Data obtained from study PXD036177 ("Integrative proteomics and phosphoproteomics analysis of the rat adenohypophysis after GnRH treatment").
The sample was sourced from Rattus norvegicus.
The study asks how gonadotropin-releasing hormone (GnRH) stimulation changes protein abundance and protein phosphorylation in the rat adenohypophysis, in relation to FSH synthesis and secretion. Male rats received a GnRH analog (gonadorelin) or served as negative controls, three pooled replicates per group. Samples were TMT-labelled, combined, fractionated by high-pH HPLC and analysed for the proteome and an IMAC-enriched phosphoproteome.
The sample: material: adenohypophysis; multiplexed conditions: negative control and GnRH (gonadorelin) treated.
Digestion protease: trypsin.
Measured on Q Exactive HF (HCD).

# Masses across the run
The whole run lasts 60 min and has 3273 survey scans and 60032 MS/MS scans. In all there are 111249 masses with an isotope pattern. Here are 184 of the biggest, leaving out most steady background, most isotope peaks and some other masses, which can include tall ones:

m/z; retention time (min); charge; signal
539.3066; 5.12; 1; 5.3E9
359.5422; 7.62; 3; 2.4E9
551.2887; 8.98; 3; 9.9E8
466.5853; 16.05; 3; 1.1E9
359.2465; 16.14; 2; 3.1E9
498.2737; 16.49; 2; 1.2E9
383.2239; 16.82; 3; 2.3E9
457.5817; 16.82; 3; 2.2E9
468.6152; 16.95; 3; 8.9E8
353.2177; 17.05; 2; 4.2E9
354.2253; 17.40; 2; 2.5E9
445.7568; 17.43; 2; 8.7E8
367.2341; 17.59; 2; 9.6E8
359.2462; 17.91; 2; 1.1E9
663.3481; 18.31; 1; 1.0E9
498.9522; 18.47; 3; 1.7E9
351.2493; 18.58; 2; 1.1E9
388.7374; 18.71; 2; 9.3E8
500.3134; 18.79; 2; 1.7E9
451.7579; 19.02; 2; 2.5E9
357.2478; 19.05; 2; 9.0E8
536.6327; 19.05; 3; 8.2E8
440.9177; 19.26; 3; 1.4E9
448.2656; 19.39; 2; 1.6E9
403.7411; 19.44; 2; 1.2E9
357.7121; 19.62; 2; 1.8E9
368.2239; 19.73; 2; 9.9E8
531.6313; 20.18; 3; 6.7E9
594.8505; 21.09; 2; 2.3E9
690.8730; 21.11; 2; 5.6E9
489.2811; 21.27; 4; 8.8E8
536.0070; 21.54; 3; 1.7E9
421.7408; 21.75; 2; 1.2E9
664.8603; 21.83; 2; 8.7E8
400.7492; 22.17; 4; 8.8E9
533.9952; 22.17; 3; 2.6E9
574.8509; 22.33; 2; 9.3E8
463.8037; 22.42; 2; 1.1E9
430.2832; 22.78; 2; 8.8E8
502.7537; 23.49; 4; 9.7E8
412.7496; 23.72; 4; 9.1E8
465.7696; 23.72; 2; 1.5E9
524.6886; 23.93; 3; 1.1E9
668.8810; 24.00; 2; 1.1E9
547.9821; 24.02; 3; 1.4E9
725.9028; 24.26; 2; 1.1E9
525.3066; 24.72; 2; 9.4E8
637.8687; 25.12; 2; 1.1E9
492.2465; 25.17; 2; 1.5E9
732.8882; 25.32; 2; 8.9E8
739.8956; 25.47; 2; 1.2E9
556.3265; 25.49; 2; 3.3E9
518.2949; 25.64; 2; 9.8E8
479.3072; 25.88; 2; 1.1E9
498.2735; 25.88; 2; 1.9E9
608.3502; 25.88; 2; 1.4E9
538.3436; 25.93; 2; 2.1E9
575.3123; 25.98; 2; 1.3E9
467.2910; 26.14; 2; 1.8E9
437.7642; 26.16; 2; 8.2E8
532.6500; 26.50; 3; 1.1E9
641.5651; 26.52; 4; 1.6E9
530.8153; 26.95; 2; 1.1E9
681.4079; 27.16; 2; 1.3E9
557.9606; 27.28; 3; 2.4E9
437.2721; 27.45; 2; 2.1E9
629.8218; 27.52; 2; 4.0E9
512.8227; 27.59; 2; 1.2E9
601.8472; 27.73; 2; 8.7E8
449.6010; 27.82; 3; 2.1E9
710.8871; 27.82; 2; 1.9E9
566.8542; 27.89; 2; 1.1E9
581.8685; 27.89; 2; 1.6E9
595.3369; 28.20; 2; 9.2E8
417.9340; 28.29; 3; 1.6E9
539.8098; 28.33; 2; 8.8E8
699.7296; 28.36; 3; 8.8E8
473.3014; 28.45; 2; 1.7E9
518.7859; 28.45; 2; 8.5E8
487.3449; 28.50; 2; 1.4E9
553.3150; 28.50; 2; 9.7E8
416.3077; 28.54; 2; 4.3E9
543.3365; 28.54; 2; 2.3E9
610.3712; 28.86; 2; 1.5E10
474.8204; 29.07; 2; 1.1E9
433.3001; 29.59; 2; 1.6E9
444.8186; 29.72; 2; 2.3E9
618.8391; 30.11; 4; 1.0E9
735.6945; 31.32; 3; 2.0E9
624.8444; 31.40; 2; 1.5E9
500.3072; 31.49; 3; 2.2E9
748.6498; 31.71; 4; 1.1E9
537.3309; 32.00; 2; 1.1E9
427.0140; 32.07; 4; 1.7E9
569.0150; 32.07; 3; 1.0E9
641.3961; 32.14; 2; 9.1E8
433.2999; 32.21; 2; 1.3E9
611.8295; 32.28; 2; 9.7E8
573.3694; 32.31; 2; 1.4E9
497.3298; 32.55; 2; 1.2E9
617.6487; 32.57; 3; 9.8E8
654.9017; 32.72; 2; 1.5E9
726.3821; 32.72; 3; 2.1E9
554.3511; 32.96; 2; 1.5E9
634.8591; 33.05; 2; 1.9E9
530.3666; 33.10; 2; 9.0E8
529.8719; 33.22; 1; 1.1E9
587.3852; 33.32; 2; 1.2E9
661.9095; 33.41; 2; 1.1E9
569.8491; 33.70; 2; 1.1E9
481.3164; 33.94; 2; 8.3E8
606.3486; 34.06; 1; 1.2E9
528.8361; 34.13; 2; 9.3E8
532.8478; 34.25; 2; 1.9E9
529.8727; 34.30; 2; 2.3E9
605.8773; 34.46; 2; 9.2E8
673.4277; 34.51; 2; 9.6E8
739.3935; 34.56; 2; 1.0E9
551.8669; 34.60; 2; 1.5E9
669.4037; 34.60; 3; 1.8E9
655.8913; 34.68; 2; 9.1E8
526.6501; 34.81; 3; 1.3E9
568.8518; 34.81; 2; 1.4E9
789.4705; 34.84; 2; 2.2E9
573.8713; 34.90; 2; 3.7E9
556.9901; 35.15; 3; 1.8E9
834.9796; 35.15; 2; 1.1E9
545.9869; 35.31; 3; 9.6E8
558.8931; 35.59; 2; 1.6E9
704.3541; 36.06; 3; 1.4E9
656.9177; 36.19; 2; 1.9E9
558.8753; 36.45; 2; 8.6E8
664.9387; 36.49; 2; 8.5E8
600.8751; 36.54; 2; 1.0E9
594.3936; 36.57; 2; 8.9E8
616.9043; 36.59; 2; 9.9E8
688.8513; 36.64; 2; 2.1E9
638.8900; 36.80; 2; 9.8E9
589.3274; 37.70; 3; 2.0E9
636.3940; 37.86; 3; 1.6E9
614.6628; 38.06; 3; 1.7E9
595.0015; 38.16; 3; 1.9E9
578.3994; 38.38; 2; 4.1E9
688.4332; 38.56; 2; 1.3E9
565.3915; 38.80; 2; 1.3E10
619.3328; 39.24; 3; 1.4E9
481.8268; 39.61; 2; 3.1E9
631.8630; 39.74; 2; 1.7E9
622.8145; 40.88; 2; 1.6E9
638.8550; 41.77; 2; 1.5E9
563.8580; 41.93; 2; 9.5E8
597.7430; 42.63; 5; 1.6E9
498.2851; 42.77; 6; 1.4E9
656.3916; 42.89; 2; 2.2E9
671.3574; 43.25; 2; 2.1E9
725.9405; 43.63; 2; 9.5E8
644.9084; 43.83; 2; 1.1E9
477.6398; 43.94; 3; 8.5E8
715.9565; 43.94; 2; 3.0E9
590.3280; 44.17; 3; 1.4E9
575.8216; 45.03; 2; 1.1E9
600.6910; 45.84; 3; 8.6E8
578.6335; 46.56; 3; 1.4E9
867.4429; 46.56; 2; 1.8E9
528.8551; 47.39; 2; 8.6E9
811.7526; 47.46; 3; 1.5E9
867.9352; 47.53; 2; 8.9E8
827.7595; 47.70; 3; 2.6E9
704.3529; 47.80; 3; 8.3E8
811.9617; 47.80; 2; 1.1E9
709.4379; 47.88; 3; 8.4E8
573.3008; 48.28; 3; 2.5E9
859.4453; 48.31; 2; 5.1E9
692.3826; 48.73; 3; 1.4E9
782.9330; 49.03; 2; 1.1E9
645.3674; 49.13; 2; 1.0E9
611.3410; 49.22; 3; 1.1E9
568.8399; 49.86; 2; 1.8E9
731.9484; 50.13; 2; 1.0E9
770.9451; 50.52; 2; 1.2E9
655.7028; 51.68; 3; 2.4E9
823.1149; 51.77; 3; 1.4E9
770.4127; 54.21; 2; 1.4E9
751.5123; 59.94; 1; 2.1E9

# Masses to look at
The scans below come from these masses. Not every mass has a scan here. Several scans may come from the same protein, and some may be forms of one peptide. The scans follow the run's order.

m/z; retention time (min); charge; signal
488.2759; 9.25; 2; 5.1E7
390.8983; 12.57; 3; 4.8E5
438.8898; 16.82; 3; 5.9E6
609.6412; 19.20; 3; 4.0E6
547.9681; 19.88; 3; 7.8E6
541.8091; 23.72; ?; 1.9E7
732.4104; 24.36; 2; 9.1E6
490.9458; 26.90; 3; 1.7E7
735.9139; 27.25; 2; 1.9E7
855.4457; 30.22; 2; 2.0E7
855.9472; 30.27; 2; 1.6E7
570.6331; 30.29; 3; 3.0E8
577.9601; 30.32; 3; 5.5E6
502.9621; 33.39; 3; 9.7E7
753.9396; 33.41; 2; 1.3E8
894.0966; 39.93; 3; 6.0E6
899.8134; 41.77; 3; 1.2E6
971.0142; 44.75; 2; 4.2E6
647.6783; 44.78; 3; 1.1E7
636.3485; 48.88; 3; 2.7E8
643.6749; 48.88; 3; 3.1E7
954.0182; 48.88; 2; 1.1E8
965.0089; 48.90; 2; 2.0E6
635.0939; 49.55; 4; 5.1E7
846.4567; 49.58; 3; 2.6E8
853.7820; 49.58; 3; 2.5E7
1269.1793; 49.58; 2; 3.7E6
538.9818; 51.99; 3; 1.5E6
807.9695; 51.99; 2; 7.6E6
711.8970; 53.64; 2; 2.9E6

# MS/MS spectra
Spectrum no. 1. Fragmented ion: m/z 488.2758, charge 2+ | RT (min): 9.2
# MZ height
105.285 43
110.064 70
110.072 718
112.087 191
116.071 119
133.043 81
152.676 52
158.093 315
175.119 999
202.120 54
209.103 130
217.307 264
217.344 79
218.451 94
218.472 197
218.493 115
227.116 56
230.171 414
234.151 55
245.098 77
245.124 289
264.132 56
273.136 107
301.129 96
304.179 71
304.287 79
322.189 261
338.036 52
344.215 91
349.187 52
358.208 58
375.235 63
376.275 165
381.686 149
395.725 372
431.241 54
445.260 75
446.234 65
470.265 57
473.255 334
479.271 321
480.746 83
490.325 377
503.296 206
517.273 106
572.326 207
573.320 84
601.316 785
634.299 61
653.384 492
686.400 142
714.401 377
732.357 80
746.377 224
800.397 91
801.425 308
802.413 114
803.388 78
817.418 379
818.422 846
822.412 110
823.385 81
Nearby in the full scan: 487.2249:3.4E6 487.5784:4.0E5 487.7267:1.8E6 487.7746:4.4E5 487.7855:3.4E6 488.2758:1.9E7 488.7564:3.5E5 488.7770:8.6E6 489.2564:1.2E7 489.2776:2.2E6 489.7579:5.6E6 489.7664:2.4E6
Candidate: (+229.16)-GGEQISR
ID confidence: 0.35
Runners-up: another sequence or form (0.65)
From: Far upstream element-binding protein 1 (Fubp1, Q32PX7), if the peptide is right
Marked peaks: 112.087 (immonium R-NH3), 158.093 (y1-NH3), 175.119 (y1), 230.171 (intact tag), 245.124 (y2-NH3), 344.215 (b2), 358.208 (y3-NH3), 375.235 (y3), 445.260 (a3), 473.255 (b3), 479.271 (precursor-H2O^2+), 503.296 (y4), 573.320 (a4), 601.316 (b4), 714.401 (b5), 801.425 (b6)

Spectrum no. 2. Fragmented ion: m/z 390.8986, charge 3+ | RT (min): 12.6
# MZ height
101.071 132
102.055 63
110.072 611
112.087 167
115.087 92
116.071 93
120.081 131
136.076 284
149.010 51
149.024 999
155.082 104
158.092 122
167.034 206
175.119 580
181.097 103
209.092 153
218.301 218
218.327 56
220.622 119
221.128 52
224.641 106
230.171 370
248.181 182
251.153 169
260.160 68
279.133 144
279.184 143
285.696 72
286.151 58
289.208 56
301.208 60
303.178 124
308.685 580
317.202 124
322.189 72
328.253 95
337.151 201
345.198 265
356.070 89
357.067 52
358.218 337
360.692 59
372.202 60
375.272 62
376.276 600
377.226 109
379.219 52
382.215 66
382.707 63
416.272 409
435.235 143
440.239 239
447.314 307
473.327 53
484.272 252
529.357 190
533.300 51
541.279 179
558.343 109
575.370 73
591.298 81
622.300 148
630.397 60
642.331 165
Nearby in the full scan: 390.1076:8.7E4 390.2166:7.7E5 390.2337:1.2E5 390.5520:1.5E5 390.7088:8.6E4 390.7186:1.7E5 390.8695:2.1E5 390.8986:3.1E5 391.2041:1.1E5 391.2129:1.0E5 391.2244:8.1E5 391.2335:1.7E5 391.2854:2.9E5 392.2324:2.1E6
Candidate: (+229.16)-SVLTTHQR
ID confidence: 0.99
Runners-up: nothing close
From: Zinc finger protein 719 (Zfp719, F1MAM5)
Marked peaks: 101.071 (immonium Q), 110.072 (immonium H), 112.087 (immonium R-NH3), 158.092 (y1-NH3), 175.119 (y1), 220.622 (y3^2+), 230.171 (intact tag), 286.151 (y2-NH3), 289.208 (a1), 303.178 (y2), 317.202 (b1), 416.272 (b2), 440.239 (y3), 529.357 (b3), 541.279 (y4), 630.397 (b4), 642.331 (y5)

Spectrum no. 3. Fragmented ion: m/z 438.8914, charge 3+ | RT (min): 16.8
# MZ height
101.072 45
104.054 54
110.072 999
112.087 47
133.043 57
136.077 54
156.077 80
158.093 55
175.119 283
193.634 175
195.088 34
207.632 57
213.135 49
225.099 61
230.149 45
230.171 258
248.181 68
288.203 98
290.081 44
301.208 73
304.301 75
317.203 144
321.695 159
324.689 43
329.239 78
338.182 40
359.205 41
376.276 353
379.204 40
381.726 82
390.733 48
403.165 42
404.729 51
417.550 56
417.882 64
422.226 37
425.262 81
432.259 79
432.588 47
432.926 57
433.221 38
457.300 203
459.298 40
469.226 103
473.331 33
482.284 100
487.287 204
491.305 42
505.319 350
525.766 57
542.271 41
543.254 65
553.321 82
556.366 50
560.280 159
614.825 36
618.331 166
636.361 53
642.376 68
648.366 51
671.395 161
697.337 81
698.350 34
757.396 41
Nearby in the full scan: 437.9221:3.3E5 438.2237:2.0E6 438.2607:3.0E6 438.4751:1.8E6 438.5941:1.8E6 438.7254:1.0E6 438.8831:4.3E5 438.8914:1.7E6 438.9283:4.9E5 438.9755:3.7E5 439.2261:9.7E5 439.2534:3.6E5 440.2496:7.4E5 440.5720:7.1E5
Candidate: (+229.16)-AWMHQQER
ID confidence: 0.95
Runners-up: nothing close
From: NRDE-2, necessary for RNA interference, domain containing (Nrde2, D3ZDR9)
Marked peaks: 101.072 (immonium Q), 104.054 (immonium M), 110.072 (immonium H), 112.087 (immonium R-NH3), 158.093 (y1-NH3), 175.119 (y1), 230.171 (intact tag), 301.208 (b1), 433.221 (precursor-NH3^3+), 487.287 (b2), 542.271 (y4-H2O), 543.254 (y4-NH3), 560.280 (y4), 618.331 (b3), 697.337 (y5)

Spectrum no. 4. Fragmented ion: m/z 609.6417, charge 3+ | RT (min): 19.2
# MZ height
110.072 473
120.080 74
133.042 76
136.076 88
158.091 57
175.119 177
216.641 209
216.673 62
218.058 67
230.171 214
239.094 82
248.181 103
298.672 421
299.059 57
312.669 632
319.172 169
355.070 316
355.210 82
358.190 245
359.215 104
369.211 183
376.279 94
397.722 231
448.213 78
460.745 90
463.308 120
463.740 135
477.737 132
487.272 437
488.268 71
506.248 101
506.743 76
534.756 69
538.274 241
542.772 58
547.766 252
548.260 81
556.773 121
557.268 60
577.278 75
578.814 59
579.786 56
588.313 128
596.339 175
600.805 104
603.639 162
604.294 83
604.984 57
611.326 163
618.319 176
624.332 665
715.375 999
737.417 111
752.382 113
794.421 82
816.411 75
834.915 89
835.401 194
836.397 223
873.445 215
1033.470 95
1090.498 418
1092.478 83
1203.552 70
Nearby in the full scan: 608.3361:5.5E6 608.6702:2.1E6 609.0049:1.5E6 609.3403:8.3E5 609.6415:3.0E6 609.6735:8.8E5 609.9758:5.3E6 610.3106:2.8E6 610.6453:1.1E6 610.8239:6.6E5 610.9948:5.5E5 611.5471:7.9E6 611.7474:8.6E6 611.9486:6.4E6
Candidate: (+229.16)-EQHLGC(+57.02)GTPGLEGSR
ID confidence: 0.99
Runners-up: nothing close
From: Histone-lysine N-methyltransferase 2D (Kmt2d, A0A0G2JVD6)
Marked peaks: 110.072 (immonium H), 133.042 (immonium C(cam)), 158.091 (y1-NH3), 175.119 (y1), 218.058 (int(GC(+57.02))), 230.171 (intact tag), 312.669 (b3^2+), 319.172 (y3), 358.190 (y7^2+), 359.215 (b1), 369.211 (b4^2+), 397.722 (b5^2+), 448.213 (y4), 477.737 (b6^2+), 487.272 (b2), 506.248 (b7^2+), 547.766 (b8-H2O^2+), 548.260 (b8-NH3^2+), 556.773 (b8^2+), 596.339 (a3), 603.639 (precursor-H2O^3+), 618.319 (y6), 624.332 (b3), 715.375 (y7), 737.417 (b4), 873.445 (y9), 1033.470 (y10), 1090.498 (y11)

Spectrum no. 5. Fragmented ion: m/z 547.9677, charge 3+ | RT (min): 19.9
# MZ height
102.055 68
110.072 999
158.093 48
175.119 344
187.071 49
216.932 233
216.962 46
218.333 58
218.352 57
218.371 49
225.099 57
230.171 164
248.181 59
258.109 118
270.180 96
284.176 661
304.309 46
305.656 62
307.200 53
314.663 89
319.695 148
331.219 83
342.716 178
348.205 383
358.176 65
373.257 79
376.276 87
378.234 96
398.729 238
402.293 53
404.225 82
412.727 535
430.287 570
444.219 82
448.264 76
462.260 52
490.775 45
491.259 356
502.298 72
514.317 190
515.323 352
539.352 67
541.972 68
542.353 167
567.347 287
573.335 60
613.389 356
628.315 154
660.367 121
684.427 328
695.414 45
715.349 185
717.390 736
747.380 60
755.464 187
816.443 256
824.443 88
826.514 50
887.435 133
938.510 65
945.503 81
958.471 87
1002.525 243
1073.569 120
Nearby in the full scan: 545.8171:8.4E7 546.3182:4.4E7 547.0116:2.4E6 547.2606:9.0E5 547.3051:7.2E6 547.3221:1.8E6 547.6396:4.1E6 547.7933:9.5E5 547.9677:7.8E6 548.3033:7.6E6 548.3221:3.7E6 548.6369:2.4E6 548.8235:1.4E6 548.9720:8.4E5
Candidate: (+229.16)-LAGAAAAATSHSAASR
ID confidence: 0.99
Runners-up: nothing close
From: Similar to Pleckstrin homology domain-containing protein family A member 1 (Tandem PH domain containing protein-1) (Predicted), isoform CRA_a (Plekha1, A6IA45)
Marked peaks: 110.072 (immonium H), 158.093 (y1-NH3), 175.119 (y1), 230.171 (intact tag), 305.656 (y6-H2O^2+), 314.663 (y6^2+), 358.176 (y7^2+), 404.225 (y4), 444.219 (y9^2+), 491.259 (y5), 542.353 (b4), 613.389 (b5), 628.315 (y6), 684.427 (b6), 715.349 (y7), 755.464 (b7), 887.435 (y9), 958.471 (y10)

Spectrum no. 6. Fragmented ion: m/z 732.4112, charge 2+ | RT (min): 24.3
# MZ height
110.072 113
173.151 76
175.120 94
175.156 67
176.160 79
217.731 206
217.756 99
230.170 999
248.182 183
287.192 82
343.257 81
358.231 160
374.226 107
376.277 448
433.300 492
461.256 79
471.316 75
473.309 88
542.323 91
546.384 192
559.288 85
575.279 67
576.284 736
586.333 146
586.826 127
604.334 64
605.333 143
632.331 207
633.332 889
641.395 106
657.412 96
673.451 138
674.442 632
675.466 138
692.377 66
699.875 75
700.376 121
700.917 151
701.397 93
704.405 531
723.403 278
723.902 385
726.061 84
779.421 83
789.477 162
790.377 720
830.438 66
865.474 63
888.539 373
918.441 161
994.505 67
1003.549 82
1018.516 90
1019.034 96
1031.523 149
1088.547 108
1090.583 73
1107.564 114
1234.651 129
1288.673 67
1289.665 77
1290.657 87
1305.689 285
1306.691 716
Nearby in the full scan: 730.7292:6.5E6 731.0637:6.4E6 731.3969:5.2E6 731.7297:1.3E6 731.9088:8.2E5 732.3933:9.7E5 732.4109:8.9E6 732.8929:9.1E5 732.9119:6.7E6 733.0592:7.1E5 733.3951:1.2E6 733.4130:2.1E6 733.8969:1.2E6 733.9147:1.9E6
Candidate: (+229.16)-GSSDVDQLGK(+229.16)
ID confidence: 0.99
Runners-up: nothing close
From: cyclin-dependent kinase (Cdk6, A6K295)
Marked peaks: 230.170 (intact tag), 287.192 (b1), 374.226 (b2), 376.277 (y1), 433.300 (y2), 461.256 (b3), 546.384 (y3), 576.284 (b4), 657.412 (y4-NH3), 674.442 (y4), 723.403 (precursor-H2O^2+), 723.902 (precursor-NH3^2+), 789.477 (y5), 790.377 (b6), 888.539 (y6), 918.441 (b7), 1031.523 (b8), 1088.547 (b9), 1090.583 (y8)

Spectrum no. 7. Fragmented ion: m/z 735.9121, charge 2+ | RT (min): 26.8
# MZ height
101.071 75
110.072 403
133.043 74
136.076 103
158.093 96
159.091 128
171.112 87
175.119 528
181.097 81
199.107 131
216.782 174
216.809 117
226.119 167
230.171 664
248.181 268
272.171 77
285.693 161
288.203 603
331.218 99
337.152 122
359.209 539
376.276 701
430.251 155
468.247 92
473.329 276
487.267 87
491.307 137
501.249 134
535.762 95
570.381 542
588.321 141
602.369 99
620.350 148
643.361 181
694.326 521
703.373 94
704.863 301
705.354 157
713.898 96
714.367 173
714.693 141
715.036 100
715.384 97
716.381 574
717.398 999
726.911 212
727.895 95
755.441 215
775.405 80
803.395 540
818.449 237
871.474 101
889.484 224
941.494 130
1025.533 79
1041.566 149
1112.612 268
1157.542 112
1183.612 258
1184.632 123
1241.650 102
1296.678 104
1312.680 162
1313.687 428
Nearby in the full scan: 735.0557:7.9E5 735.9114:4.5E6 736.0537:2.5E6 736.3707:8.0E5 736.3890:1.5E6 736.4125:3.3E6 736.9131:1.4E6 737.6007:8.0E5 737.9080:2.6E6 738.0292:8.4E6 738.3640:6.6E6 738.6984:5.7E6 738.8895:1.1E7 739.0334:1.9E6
Candidate: (+229.16)-EAGTQPQLQ(+0.98)IR
ID confidence: 0.95
Runners-up: nothing close
From: Hypoxia up-regulated protein 1 (Hyou1, Q63617)
Marked peaks: 101.071 (immonium Q), 158.093 (y1-NH3), 175.119 (y1), 230.171 (intact tag), 288.203 (y2), 331.218 (a1), 359.209 (b1), 430.251 (b2), 468.247 (int(PQLQ(+0.98))), 487.267 (b3), 588.321 (b4), 716.381 (b5), 726.911 (precursor-H2O^2+), 755.441 (y6), 941.494 (b7), 1041.566 (y9), 1112.612 (y10), 1183.612 (b9), 1296.678 (b10)

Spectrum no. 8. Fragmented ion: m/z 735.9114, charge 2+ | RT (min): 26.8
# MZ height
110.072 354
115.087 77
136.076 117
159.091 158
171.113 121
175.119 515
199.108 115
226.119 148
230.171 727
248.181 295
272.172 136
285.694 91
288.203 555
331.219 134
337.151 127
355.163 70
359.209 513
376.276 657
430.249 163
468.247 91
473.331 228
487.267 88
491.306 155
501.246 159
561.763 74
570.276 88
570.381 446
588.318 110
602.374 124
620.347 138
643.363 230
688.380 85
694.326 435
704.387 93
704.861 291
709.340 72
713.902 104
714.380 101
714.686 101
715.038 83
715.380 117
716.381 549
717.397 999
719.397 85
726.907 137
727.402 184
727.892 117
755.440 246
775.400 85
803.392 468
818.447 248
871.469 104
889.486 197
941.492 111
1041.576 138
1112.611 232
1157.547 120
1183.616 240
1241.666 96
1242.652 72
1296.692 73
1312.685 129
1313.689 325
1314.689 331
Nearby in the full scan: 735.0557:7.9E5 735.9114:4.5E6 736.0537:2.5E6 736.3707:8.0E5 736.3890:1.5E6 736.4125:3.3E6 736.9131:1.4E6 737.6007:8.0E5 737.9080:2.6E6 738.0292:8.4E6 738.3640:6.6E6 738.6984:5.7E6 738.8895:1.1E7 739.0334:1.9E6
The same precursor as scan 7 and at about the same time. Shared peaks include scan 7's b7, b9, b10, y1, y2, y6, y9 and y10.
Candidate: (+229.16)-EAGTQPQLQ(+0.98)IR
ID confidence: 0.98
Runners-up: nothing close
From: Hypoxia up-regulated protein 1 (Hyou1, Q63617)
Marked peaks: 175.119 (y1), 230.171 (intact tag), 288.203 (y2), 331.219 (a1), 359.209 (b1), 430.249 (b2), 468.247 (int(PQLQ(+0.98))), 487.267 (b3), 588.318 (b4), 688.380 (a5), 716.381 (b5), 726.907 (precursor-H2O^2+), 727.402 (precursor-NH3^2+), 755.440 (y6), 941.492 (b7), 1041.576 (y9), 1112.611 (y10), 1183.616 (b9), 1296.692 (b10)

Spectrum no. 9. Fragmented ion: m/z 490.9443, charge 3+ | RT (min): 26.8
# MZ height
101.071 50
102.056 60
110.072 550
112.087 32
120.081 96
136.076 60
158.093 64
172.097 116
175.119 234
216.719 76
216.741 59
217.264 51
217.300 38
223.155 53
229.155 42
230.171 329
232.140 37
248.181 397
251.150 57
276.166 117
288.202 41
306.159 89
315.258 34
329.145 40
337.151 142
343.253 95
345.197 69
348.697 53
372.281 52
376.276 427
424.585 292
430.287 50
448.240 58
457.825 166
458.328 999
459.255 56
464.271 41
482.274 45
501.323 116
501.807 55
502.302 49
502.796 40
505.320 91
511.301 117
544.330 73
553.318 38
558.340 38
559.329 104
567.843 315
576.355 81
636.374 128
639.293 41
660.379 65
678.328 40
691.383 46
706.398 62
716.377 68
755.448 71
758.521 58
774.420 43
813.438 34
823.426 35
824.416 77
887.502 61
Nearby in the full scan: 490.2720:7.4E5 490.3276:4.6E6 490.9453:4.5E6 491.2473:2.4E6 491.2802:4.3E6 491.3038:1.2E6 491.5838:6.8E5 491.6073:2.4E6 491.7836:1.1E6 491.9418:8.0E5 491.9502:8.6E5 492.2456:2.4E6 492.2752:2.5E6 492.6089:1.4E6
Candidate: not identified

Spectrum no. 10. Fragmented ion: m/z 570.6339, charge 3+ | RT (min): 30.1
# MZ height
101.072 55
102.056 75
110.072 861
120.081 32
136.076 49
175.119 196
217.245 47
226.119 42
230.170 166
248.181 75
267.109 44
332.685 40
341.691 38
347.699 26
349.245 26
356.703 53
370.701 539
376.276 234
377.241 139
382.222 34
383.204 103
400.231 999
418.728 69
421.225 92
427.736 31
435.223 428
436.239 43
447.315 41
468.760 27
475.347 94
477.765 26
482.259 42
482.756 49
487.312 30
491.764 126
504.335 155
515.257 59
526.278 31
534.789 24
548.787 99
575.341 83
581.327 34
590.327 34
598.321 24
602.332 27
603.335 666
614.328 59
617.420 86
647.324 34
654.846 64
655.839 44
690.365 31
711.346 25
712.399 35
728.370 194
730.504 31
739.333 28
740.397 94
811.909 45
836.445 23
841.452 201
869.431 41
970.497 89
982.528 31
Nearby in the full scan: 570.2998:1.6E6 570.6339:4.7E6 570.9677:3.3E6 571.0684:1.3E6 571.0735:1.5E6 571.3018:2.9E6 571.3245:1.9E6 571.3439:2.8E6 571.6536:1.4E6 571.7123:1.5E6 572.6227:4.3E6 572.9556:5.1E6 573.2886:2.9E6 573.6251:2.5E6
Candidate: (+229.16)-FPEHELNVDPQR
ID confidence: 0.99
Runners-up: nothing close
From: Hypoxia up-regulated protein 1 (Hyou1, Q63617)
Marked peaks: 101.072 (immonium Q), 102.056 (immonium E), 110.072 (immonium H), 120.081 (immonium F), 175.119 (y1), 226.119 (int(PQ)), 230.170 (intact tag), 267.109 (int(EH)), 349.245 (a1), 370.701 (b4^2+), 377.241 (b1), 382.222 (y3-H2O), 383.204 (y3-NH3), 400.231 (y3), 435.223 (b5^2+), 482.756 (b6-H2O^2+), 491.764 (b6^2+), 515.257 (y4), 548.787 (b7^2+), 575.341 (a3), 598.321 (b8^2+), 603.335 (b3), 614.328 (y5), 647.324 (b9-NH3^2+), 655.839 (b9^2+), 711.346 (y6-NH3), 712.399 (a4), 728.370 (y6), 740.397 (b4), 841.452 (y7), 869.431 (b5), 970.497 (y8), 982.528 (b6)

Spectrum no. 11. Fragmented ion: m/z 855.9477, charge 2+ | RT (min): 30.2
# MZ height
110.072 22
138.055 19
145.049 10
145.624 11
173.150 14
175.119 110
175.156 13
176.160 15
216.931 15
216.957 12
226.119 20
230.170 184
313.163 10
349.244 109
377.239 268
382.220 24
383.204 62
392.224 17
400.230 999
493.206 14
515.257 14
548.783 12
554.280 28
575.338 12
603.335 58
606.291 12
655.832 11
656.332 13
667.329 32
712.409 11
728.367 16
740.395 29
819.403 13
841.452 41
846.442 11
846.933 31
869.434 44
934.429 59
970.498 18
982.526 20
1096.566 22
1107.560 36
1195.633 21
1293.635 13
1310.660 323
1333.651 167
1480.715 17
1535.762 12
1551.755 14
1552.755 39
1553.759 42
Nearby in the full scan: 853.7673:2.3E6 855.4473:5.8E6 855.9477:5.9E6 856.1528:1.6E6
Candidate: (+229.16)-FPEHELNVDPQR with an M+1 precursor
ID confidence: 0.99
Runners-up: nothing close
From: Hypoxia up-regulated protein 1 (Hyou1, Q63617)
Marked peaks: 110.072 (immonium H), 175.119 (y1), 226.119 (int(PQ)), 230.170 (intact tag), 349.244 (a1), 377.239 (b1), 382.220 (y3-H2O), 383.204 (y3-NH3), 400.230 (y3), 493.206 (int(PEHE)), 515.257 (y4), 548.783 (b7^2+), 554.280 (y9^2+), 575.338 (a3), 603.335 (b3), 606.291 (int(PEHEL)), 655.832 (b9^2+), 656.332 (b9^2+ iso1), 667.329 (y11^2+), 728.367 (y6), 740.395 (b4), 841.452 (y7), 846.442 (precursor-H2O^2+), 846.933 (precursor-NH3^2+), 869.434 (b5), 970.498 (y8), 982.526 (b6), 1096.566 (b7), 1107.560 (y9), 1195.633 (b8), 1293.635 (b9-NH3), 1310.660 (b9), 1333.651 (y11), 1535.762 (b11)

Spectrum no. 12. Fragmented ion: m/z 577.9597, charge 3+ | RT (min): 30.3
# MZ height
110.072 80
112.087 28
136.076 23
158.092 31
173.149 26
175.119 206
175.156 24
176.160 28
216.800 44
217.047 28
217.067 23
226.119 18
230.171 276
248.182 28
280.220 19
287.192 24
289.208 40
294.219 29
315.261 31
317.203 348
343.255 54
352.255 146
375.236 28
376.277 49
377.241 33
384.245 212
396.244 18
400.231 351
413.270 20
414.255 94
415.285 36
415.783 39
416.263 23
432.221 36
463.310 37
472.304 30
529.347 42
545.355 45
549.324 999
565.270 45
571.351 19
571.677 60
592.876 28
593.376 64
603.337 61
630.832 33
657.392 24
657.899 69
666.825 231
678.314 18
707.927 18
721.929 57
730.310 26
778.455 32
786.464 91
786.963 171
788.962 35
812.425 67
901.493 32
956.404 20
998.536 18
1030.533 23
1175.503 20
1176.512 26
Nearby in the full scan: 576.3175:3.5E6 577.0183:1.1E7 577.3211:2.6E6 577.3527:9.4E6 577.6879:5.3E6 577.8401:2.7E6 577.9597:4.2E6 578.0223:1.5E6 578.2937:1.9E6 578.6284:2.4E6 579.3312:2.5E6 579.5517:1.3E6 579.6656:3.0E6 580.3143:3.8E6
Candidate: no confident match

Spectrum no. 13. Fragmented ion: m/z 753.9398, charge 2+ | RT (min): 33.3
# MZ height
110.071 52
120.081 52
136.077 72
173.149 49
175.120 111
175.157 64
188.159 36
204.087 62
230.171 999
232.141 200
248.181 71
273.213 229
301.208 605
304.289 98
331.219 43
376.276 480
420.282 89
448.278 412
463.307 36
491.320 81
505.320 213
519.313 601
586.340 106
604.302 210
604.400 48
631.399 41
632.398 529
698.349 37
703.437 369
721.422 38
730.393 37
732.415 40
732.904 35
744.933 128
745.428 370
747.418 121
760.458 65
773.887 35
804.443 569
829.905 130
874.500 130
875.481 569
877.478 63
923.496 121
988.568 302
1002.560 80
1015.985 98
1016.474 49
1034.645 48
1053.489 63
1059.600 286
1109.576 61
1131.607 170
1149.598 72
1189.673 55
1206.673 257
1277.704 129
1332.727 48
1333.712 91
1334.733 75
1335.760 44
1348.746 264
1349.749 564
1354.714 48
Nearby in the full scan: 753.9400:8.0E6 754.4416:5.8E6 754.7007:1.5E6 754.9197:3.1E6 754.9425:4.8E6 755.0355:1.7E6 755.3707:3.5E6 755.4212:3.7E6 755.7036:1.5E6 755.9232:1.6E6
Candidate: (+229.16)-AFAIAGEQNK(+229.16)
ID confidence: 0.60
Runners-up: (+229.16)-AFAAIGEQNK(+229.16) (0.10); another sequence or form (0.30)
Two adjacent residues could be the other way round.
Marked peaks, taking the likeliest candidate: 120.081 (immonium F), 230.171 (intact tag), 273.213 (a1), 301.208 (b1), 376.276 (y1), 420.282 (a2), 448.278 (b2), 491.320 (a3), 519.313 (b3), 604.400 (a4), 632.398 (b4), 703.437 (b5), 730.393 (y4-NH3), 744.933 (precursor-H2O^2+), 745.428 (precursor-NH3^2+), 747.418 (y4), 760.458 (b6), 804.443 (y5), 875.481 (y6), 988.568 (y7), 1059.600 (y8), 1131.607 (b9), 1206.673 (y9)

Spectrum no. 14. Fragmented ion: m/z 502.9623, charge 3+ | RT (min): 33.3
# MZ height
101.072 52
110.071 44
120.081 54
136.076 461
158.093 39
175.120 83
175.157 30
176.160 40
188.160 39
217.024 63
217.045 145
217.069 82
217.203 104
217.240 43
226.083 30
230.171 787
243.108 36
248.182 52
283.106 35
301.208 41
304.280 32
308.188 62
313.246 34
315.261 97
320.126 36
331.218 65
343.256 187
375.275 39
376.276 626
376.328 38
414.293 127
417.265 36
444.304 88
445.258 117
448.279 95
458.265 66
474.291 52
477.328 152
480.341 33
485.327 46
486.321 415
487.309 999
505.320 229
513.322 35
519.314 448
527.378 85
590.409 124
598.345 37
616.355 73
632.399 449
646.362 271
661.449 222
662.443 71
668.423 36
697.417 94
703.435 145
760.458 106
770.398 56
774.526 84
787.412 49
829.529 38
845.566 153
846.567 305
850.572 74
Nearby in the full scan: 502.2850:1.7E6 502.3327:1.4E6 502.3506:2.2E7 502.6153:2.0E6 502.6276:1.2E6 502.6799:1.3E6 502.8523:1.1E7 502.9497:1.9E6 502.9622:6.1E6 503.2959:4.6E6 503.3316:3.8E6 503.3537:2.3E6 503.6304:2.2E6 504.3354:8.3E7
Candidate: (+229.16)-AFAAIGEQNK(+229.16)
ID confidence: 0.75
Runners-up: (+229.16)-AFAIAGEQNK(+229.16) (0.05); another sequence or form (0.20)
Two adjacent residues could be the other way round.
From: RCG58531, isoform CRA_b (Lin28b, A6K6U9), if the peptide is right
Marked peaks, taking the likeliest candidate: 101.072 (immonium Q), 120.081 (immonium F), 230.171 (intact tag), 301.208 (b1), 376.276 (y1), 448.279 (b2), 519.314 (b3), 703.435 (b5), 760.458 (b6), 787.412 (y5-NH3)

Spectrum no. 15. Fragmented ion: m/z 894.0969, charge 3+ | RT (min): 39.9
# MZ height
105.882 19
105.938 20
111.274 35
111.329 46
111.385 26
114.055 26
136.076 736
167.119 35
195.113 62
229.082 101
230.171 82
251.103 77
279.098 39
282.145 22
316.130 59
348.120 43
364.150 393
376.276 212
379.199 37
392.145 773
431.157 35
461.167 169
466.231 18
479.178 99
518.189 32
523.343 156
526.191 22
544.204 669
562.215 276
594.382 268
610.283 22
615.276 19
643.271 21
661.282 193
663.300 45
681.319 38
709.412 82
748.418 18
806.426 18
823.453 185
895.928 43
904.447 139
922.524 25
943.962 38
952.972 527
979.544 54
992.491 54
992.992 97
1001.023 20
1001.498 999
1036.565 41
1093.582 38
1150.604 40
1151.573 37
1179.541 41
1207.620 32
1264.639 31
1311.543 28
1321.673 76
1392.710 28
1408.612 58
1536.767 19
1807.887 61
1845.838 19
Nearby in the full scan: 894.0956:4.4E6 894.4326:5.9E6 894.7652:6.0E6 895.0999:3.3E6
Candidate: (+42.01)-ADYSTVPPPSSGSAGGGGGGGVNDAFK(+229.16)
ID confidence: 0.99
Runners-up: nothing close
From: Far upstream element-binding protein 1 (Fubp1, Q32PX7)
Marked peaks: 114.055 (b1), 136.076 (immonium Y), 167.119 (int(PP-CO)), 195.113 (int(PP)), 229.082 (b2), 230.171 (intact tag), 251.103 (int(YS)), 279.098 (int(DY)), 282.145 (int(PPS)), 364.150 (a3), 376.276 (y1), 379.199 (int(PPPS)), 392.145 (b3), 461.167 (b4-H2O), 466.231 (int(PPPSS)), 479.178 (b4), 523.343 (y2), 562.215 (b5-H2O), 594.382 (y3), 661.282 (b6-H2O), 709.412 (y4), 806.426 (y5-NH3), 823.453 (y5), 895.928 (y19-NH3^2+), 904.447 (y19^2+), 922.524 (y6), 943.962 (y20-H2O^2+), 952.972 (y20^2+), 979.544 (y7), 992.491 (y21-H2O^2+), 992.992 (y21-NH3^2+), 1001.498 (y21^2+), 1036.565 (y8), 1093.582 (y9), 1150.604 (y10), 1207.620 (y11), 1264.639 (y12), 1321.673 (y13), 1392.710 (y14), 1536.767 (y16), 1807.887 (y19)

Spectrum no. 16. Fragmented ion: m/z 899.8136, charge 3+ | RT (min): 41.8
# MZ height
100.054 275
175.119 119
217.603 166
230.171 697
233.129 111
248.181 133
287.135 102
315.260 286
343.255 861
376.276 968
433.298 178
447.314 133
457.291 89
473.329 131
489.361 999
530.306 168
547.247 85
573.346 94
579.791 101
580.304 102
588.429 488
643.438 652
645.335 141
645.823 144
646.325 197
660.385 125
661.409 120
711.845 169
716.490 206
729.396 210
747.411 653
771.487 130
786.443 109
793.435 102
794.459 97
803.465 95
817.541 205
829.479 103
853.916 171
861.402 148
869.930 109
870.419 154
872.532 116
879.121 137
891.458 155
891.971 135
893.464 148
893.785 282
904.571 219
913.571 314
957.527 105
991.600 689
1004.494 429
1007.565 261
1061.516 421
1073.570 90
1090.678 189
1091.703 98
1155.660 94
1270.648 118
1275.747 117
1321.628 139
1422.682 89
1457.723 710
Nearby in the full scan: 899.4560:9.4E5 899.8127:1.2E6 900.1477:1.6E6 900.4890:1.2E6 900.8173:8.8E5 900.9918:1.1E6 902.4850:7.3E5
Candidate: (+229.16)-LTESSPC(+57.02)GPYTGQVSSTQVLK(+229.16)
ID confidence: 0.99
Runners-up: nothing close
From: NRDE-2, necessary for RNA interference, domain containing (Nrde2, D3ZDR9)
Marked peaks: 230.171 (intact tag), 287.135 (int(TGQ)), 315.260 (a1), 343.255 (b1), 376.276 (y1), 489.361 (y2), 573.346 (b3), 588.429 (y3), 646.325 (int(PYTGQV)), 716.490 (y4), 729.396 (b5-H2O), 747.411 (b5), 817.541 (y5), 904.571 (y6), 991.600 (y7), 1004.494 (b7), 1061.516 (b8), 1090.678 (y8), 1275.747 (y10), 1321.628 (b10), 1422.682 (b11)

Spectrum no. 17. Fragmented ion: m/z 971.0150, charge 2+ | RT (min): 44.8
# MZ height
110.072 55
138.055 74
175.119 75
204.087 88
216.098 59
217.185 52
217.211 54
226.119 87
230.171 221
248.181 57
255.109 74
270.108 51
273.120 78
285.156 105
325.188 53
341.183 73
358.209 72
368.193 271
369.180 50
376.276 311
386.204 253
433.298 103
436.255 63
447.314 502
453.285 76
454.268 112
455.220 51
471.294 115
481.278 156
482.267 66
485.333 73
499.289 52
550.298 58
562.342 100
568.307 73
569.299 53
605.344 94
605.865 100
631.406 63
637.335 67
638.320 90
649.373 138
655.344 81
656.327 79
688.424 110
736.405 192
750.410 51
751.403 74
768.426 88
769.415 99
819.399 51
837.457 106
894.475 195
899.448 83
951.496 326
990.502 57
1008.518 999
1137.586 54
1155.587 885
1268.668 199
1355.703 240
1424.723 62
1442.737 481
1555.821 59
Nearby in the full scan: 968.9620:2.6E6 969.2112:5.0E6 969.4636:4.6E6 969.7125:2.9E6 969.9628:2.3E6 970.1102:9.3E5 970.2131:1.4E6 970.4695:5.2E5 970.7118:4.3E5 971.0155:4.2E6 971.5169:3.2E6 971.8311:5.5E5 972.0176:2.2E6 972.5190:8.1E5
Candidate: LGNTISSLFGGGTSSDAK(+229.16)
ID confidence: 0.99
Runners-up: nothing close
From: Hypoxia up-regulated protein 1 (Hyou1, Q63617)
Marked peaks: 216.098 (int(NT)), 230.171 (intact tag), 255.109 (int(GNT-H2O)), 273.120 (int(GNT)), 285.156 (b3), 358.209 (a4), 368.193 (b4-H2O), 369.180 (b4-NH3), 376.276 (y1), 386.204 (b4), 447.314 (y2), 471.294 (a5), 481.278 (b5-H2O), 482.267 (b5-NH3), 499.289 (b5), 562.342 (y3), 568.307 (b6-H2O), 569.299 (b6-NH3), 649.373 (y4), 655.344 (b7-H2O), 656.327 (b7-NH3), 736.405 (y5), 768.426 (b8-H2O), 769.415 (b8-NH3), 837.457 (y6), 894.475 (y7), 951.496 (y8), 990.502 (y9-H2O), 1008.518 (y9), 1137.586 (y10-H2O), 1155.587 (y10), 1268.668 (y11), 1355.703 (y12), 1424.723 (y13-H2O), 1442.737 (y13), 1555.821 (y14)

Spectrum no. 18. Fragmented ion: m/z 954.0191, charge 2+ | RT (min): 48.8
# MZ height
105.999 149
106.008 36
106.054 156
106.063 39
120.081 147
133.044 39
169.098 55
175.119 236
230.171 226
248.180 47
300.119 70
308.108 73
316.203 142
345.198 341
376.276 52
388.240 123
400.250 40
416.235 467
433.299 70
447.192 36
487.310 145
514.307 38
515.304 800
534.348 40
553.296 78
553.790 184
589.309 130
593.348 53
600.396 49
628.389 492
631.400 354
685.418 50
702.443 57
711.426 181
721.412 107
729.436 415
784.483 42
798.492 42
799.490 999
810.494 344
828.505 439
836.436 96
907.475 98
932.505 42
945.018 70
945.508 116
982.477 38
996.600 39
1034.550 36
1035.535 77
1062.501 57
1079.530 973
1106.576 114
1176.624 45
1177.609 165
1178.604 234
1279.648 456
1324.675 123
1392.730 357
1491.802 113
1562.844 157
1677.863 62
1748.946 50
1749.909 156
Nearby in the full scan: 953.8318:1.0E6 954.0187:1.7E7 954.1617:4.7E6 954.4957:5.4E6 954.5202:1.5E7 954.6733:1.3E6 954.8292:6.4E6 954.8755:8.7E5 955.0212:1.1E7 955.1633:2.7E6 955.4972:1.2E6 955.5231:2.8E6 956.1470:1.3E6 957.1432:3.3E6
Candidate: (+229.16)-DAVITVPAFFNQAER
ID confidence: 0.99
Runners-up: nothing close
From: Hypoxia up-regulated protein 1 (Hyou1, Q63617)
Marked peaks: 120.081 (immonium F), 169.098 (int(PA)), 175.119 (y1), 230.171 (intact tag), 345.198 (b1), 388.240 (a2), 416.235 (b2), 487.310 (a3), 515.304 (b3), 600.396 (a4), 628.389 (b4), 711.426 (b5-H2O), 729.436 (b5), 810.494 (b6-H2O), 828.505 (b6), 945.018 (precursor-H2O^2+), 945.508 (precursor-NH3^2+), 982.477 (y8), 996.600 (b8), 1062.501 (y9-NH3), 1079.530 (y9), 1178.604 (y10), 1279.648 (y11), 1392.730 (y12), 1491.802 (y13), 1562.844 (y14)

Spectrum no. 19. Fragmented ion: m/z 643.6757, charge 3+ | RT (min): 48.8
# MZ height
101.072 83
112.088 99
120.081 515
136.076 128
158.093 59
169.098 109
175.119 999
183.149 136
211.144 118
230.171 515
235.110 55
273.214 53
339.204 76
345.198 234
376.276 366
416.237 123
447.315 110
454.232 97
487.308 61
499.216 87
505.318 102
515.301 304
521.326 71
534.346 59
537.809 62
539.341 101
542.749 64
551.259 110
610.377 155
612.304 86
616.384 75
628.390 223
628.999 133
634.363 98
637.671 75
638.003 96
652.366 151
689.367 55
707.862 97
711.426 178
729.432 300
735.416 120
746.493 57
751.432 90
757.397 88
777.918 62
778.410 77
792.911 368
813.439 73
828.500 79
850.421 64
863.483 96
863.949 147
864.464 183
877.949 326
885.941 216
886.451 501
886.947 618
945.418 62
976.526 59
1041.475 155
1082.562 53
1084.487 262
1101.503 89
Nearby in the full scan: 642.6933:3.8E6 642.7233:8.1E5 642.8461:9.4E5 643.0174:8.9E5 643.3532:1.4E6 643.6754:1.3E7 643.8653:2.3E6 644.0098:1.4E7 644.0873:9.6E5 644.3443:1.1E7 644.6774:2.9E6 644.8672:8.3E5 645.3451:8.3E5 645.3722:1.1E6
Relative to scan 18, the neutral mass is about 21.98 Da heavier. Recurring here: that scan's b1, b2, b3, b4, b5, b6 and y1. Moved by the same mass: scan 18's y9 to 1101.503.
Candidate: (+229.16)-DAVITVPAFFNQAER with a sodium ion in place of a proton (+21.982 Da) (unlocalised)
ID confidence: 0.90
Runners-up: nothing close
From: Hypoxia up-regulated protein 1 (Hyou1, Q63617)
Marked peaks: 101.072 (immonium Q), 112.088 (immonium R-NH3), 120.081 (immonium F), 158.093 (y1-NH3), 169.098 (int(PA)), 175.119 (y1), 230.171 (intact tag), 345.198 (b1), 416.237 (b2), 487.308 (a3), 515.301 (b3), 542.749 (y9-NH3^2+), 551.259 (y9^2+), 610.377 (b4-H2O), 628.390 (b4), 637.671 (precursor-H2O^3+), 638.003 (precursor-NH3^3+), 707.862 (y12^2+), 711.426 (b5-H2O), 729.432 (b5), 757.397 (y13^2+), 792.911 (y14^2+), 828.500 (b6), 1084.487 (y9-NH3), 1101.503 (y9)

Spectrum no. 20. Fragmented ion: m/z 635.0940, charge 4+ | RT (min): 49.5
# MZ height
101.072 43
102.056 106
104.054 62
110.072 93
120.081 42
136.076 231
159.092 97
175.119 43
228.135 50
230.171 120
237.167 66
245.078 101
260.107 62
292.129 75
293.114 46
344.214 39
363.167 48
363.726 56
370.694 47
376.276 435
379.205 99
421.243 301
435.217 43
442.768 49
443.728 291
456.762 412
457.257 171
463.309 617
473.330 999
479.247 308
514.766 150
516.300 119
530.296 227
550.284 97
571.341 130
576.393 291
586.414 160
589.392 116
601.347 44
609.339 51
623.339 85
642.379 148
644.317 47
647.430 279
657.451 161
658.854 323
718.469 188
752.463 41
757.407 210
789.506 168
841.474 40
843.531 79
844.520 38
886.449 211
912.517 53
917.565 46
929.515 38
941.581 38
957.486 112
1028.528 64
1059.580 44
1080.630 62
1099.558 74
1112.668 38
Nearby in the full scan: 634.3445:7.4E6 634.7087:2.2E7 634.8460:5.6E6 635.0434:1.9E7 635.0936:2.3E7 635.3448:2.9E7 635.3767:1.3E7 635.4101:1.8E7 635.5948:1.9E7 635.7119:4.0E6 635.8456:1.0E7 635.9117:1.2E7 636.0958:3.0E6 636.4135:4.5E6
Candidate: (+229.16)-NINADEAAAMGAVYQAAALSK(+229.16)
ID confidence: 0.99
Runners-up: nothing close
From: Hypoxia up-regulated protein 1 (Hyou1, Q63617)
Marked peaks: 101.072 (immonium Q), 102.056 (immonium E), 104.054 (immonium M), 136.076 (immonium Y), 228.135 (int(GAV)), 230.171 (intact tag), 260.107 (int(AMG)), 344.214 (b1), 363.167 (int(YQA)), 376.276 (y1), 463.309 (y2), 571.341 (b3), 576.393 (y3), 642.379 (b4), 647.430 (y4), 718.469 (y5), 757.407 (b5), 789.506 (y6), 886.449 (b6), 917.565 (y7), 957.486 (b7), 1028.528 (b8), 1080.630 (y8), 1099.558 (b9)
Another precursor seems to contribute: (+229.16)-FLVHDAFWALPK(+229.16) (3+, m/z 634.71): 473.330 (y2), 586.414 (y3), 589.392 (b3), 657.451 (y4), 841.474 (b5), 843.531 (y5), 912.517 (b6), 1059.580 (b7)

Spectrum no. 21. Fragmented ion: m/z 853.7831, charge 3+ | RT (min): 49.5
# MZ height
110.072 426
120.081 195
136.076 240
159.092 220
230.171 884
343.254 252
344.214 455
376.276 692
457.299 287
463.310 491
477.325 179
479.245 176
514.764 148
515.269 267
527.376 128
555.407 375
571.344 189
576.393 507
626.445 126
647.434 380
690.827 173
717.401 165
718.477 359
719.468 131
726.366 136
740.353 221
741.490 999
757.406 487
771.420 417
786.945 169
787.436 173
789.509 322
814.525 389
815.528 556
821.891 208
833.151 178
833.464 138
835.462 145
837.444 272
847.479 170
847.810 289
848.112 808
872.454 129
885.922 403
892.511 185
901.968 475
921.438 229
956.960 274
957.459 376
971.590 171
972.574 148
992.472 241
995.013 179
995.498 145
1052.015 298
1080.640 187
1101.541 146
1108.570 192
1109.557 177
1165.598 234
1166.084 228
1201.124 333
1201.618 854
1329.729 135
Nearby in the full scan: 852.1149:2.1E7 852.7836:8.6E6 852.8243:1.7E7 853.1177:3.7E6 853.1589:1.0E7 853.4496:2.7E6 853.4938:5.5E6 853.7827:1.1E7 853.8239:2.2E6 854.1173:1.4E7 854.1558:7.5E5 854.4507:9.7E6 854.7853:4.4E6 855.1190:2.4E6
Candidate: unassigned

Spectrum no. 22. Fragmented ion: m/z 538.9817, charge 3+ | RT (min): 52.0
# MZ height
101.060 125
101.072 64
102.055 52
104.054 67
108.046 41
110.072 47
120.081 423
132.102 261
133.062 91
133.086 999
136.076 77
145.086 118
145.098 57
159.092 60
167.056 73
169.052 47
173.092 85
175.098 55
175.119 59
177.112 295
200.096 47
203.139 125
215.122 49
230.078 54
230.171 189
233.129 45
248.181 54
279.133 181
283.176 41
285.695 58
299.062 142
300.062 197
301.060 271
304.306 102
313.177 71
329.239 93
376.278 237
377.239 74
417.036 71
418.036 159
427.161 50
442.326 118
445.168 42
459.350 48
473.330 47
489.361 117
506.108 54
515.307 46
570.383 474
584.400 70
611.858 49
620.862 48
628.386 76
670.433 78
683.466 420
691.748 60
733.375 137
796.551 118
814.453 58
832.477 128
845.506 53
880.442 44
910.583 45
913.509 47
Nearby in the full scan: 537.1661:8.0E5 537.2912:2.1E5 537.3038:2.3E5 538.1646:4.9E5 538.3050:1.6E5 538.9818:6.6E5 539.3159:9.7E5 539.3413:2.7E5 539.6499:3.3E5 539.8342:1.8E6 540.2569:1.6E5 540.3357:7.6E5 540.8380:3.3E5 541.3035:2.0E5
Candidate: (+229.16)-VLQLINDNTATAL
ID confidence: 0.99
Runners-up: nothing close
From: Hypoxia up-regulated protein 1 (Hyou1, Q63617)
Marked peaks: 101.072 (immonium Q), 132.102 (y1), 203.139 (y2), 230.171 (intact tag), 329.239 (b1), 442.326 (b2), 445.168 (int(NDNT)), 570.383 (b3), 683.466 (b4), 796.551 (b5)

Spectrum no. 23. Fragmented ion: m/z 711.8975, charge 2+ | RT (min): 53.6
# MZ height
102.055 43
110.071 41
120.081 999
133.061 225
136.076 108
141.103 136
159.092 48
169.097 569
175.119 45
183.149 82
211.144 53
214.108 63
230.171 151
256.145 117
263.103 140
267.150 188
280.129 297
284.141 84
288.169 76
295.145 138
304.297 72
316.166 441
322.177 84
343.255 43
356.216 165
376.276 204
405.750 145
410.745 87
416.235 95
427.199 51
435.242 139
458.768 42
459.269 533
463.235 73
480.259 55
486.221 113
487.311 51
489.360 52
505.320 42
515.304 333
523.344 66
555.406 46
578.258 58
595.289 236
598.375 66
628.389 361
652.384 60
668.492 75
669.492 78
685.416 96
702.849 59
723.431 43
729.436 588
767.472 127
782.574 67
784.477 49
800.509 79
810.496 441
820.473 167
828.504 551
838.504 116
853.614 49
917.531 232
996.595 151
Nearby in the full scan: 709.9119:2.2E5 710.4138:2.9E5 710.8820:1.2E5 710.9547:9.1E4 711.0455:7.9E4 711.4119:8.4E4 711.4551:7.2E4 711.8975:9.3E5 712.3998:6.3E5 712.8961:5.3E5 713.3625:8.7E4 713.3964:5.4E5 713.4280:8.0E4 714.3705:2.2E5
Relative to scan 18, the neutral mass is about 484.24 Da lighter. Recurring here: scan 18's b2, b3, b4, b5, b6 and b8. Shifted by that mass: that scan's y9 to 595.289 (y5 here).
Candidate: (+229.16)-DAVITVPAFFN
ID confidence: 0.99
Runners-up: nothing close
From: Hypoxia up-regulated protein 1 (Hyou1, Q63617)
Marked peaks: 120.081 (immonium F), 133.061 (y1), 141.103 (int(PA-CO)), 169.097 (int(PA)), 230.171 (intact tag), 263.103 (y2-NH3), 267.150 (int(FF-CO)), 280.129 (y2), 295.145 (int(FF)), 316.166 (int(PAF)), 416.235 (b2), 427.199 (y3), 463.235 (int(PAFF)), 487.311 (a3), 515.304 (b3), 578.258 (y5-NH3), 595.289 (y5), 628.389 (b4), 729.436 (b5), 800.509 (a6), 810.496 (b6-H2O), 828.504 (b6), 996.595 (b8)

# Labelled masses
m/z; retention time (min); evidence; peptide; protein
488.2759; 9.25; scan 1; (+229.16)-GGEQISR (only a guess); Fubp1, if the peptide is right
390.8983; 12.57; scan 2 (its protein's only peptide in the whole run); (+229.16)-SVLTTHQR; Zfp719 (rests on one peptide)
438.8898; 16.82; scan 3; (+229.16)-AWMHQQER; Nrde2
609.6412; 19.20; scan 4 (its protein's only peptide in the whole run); (+229.16)-EQHLGC(+57.02)GTPGLEGSR; Kmt2d (rests on one peptide)
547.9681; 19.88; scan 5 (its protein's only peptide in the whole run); (+229.16)-LAGAAAAATSHSAASR; Plekha1 (rests on one peptide)
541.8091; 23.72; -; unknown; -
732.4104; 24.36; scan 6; (+229.16)-GSSDVDQLGK(+229.16); Cdk6
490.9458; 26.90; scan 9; unknown; -
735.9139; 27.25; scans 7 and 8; (+229.16)-EAGTQPQLQ(+0.98)IR; Hyou1
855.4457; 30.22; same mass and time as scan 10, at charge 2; (+229.16)-FPEHELNVDPQR; Hyou1
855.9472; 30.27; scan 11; (+229.16)-FPEHELNVDPQR with an M+1 precursor; Hyou1
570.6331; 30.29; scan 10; (+229.16)-FPEHELNVDPQR; Hyou1
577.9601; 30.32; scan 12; unknown; -
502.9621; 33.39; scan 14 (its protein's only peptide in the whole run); (+229.16)-AFAAIGEQNK(+229.16) (uncertain); Lin28b, if the peptide is right (rests on one peptide)
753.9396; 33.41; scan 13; (+229.16)-AFAIAGEQNK(+229.16) (uncertain); -
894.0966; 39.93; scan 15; (+42.01)-ADYSTVPPPSSGSAGGGGGGGVNDAFK(+229.16); Fubp1
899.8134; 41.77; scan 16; (+229.16)-LTESSPC(+57.02)GPYTGQVSSTQVLK(+229.16); Nrde2
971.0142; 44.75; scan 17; LGNTISSLFGGGTSSDAK(+229.16); Hyou1
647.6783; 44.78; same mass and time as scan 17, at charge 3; LGNTISSLFGGGTSSDAK(+229.16); Hyou1
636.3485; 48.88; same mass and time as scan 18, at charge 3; (+229.16)-DAVITVPAFFNQAER; Hyou1
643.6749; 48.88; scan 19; (+229.16)-DAVITVPAFFNQAER + a sodium ion in place of a proton (+21.982 Da) (site open); Hyou1
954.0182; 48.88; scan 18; (+229.16)-DAVITVPAFFNQAER; Hyou1
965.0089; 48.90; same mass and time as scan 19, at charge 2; (+229.16)-DAVITVPAFFNQAER plus a sodium ion in place of a proton (+21.982 Da), site not determined; Hyou1
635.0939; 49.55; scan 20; (+229.16)-NINADEAAAMGAVYQAAALSK(+229.16); Hyou1
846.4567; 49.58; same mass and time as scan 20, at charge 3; (+229.16)-NINADEAAAMGAVYQAAALSK(+229.16); Hyou1
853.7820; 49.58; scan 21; unknown; -
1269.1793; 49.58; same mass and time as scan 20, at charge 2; (+229.16)-NINADEAAAMGAVYQAAALSK(+229.16); Hyou1
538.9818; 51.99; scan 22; (+229.16)-VLQLINDNTATAL; Hyou1
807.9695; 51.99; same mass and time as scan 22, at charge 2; (+229.16)-VLQLINDNTATAL; Hyou1
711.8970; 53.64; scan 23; (+229.16)-DAVITVPAFFN; Hyou1

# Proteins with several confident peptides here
- Scans 3 and 16: 2 peptides of NRDE-2, necessary for RNA interference, domain containing (Nrde2, D3ZDR9). These scans cover residues 595-602 and 907-927 of its 1218 residues.
- Scans 7, 8, 10, 11, 17, 18, 19, 20, 22 and 23: 7 peptides of Hypoxia up-regulated protein 1 (Hyou1, Q63617). These scans cover residues 120-131, 171-185, 199-211, 252-262, 408-428 and 577-594 of its 999 residues.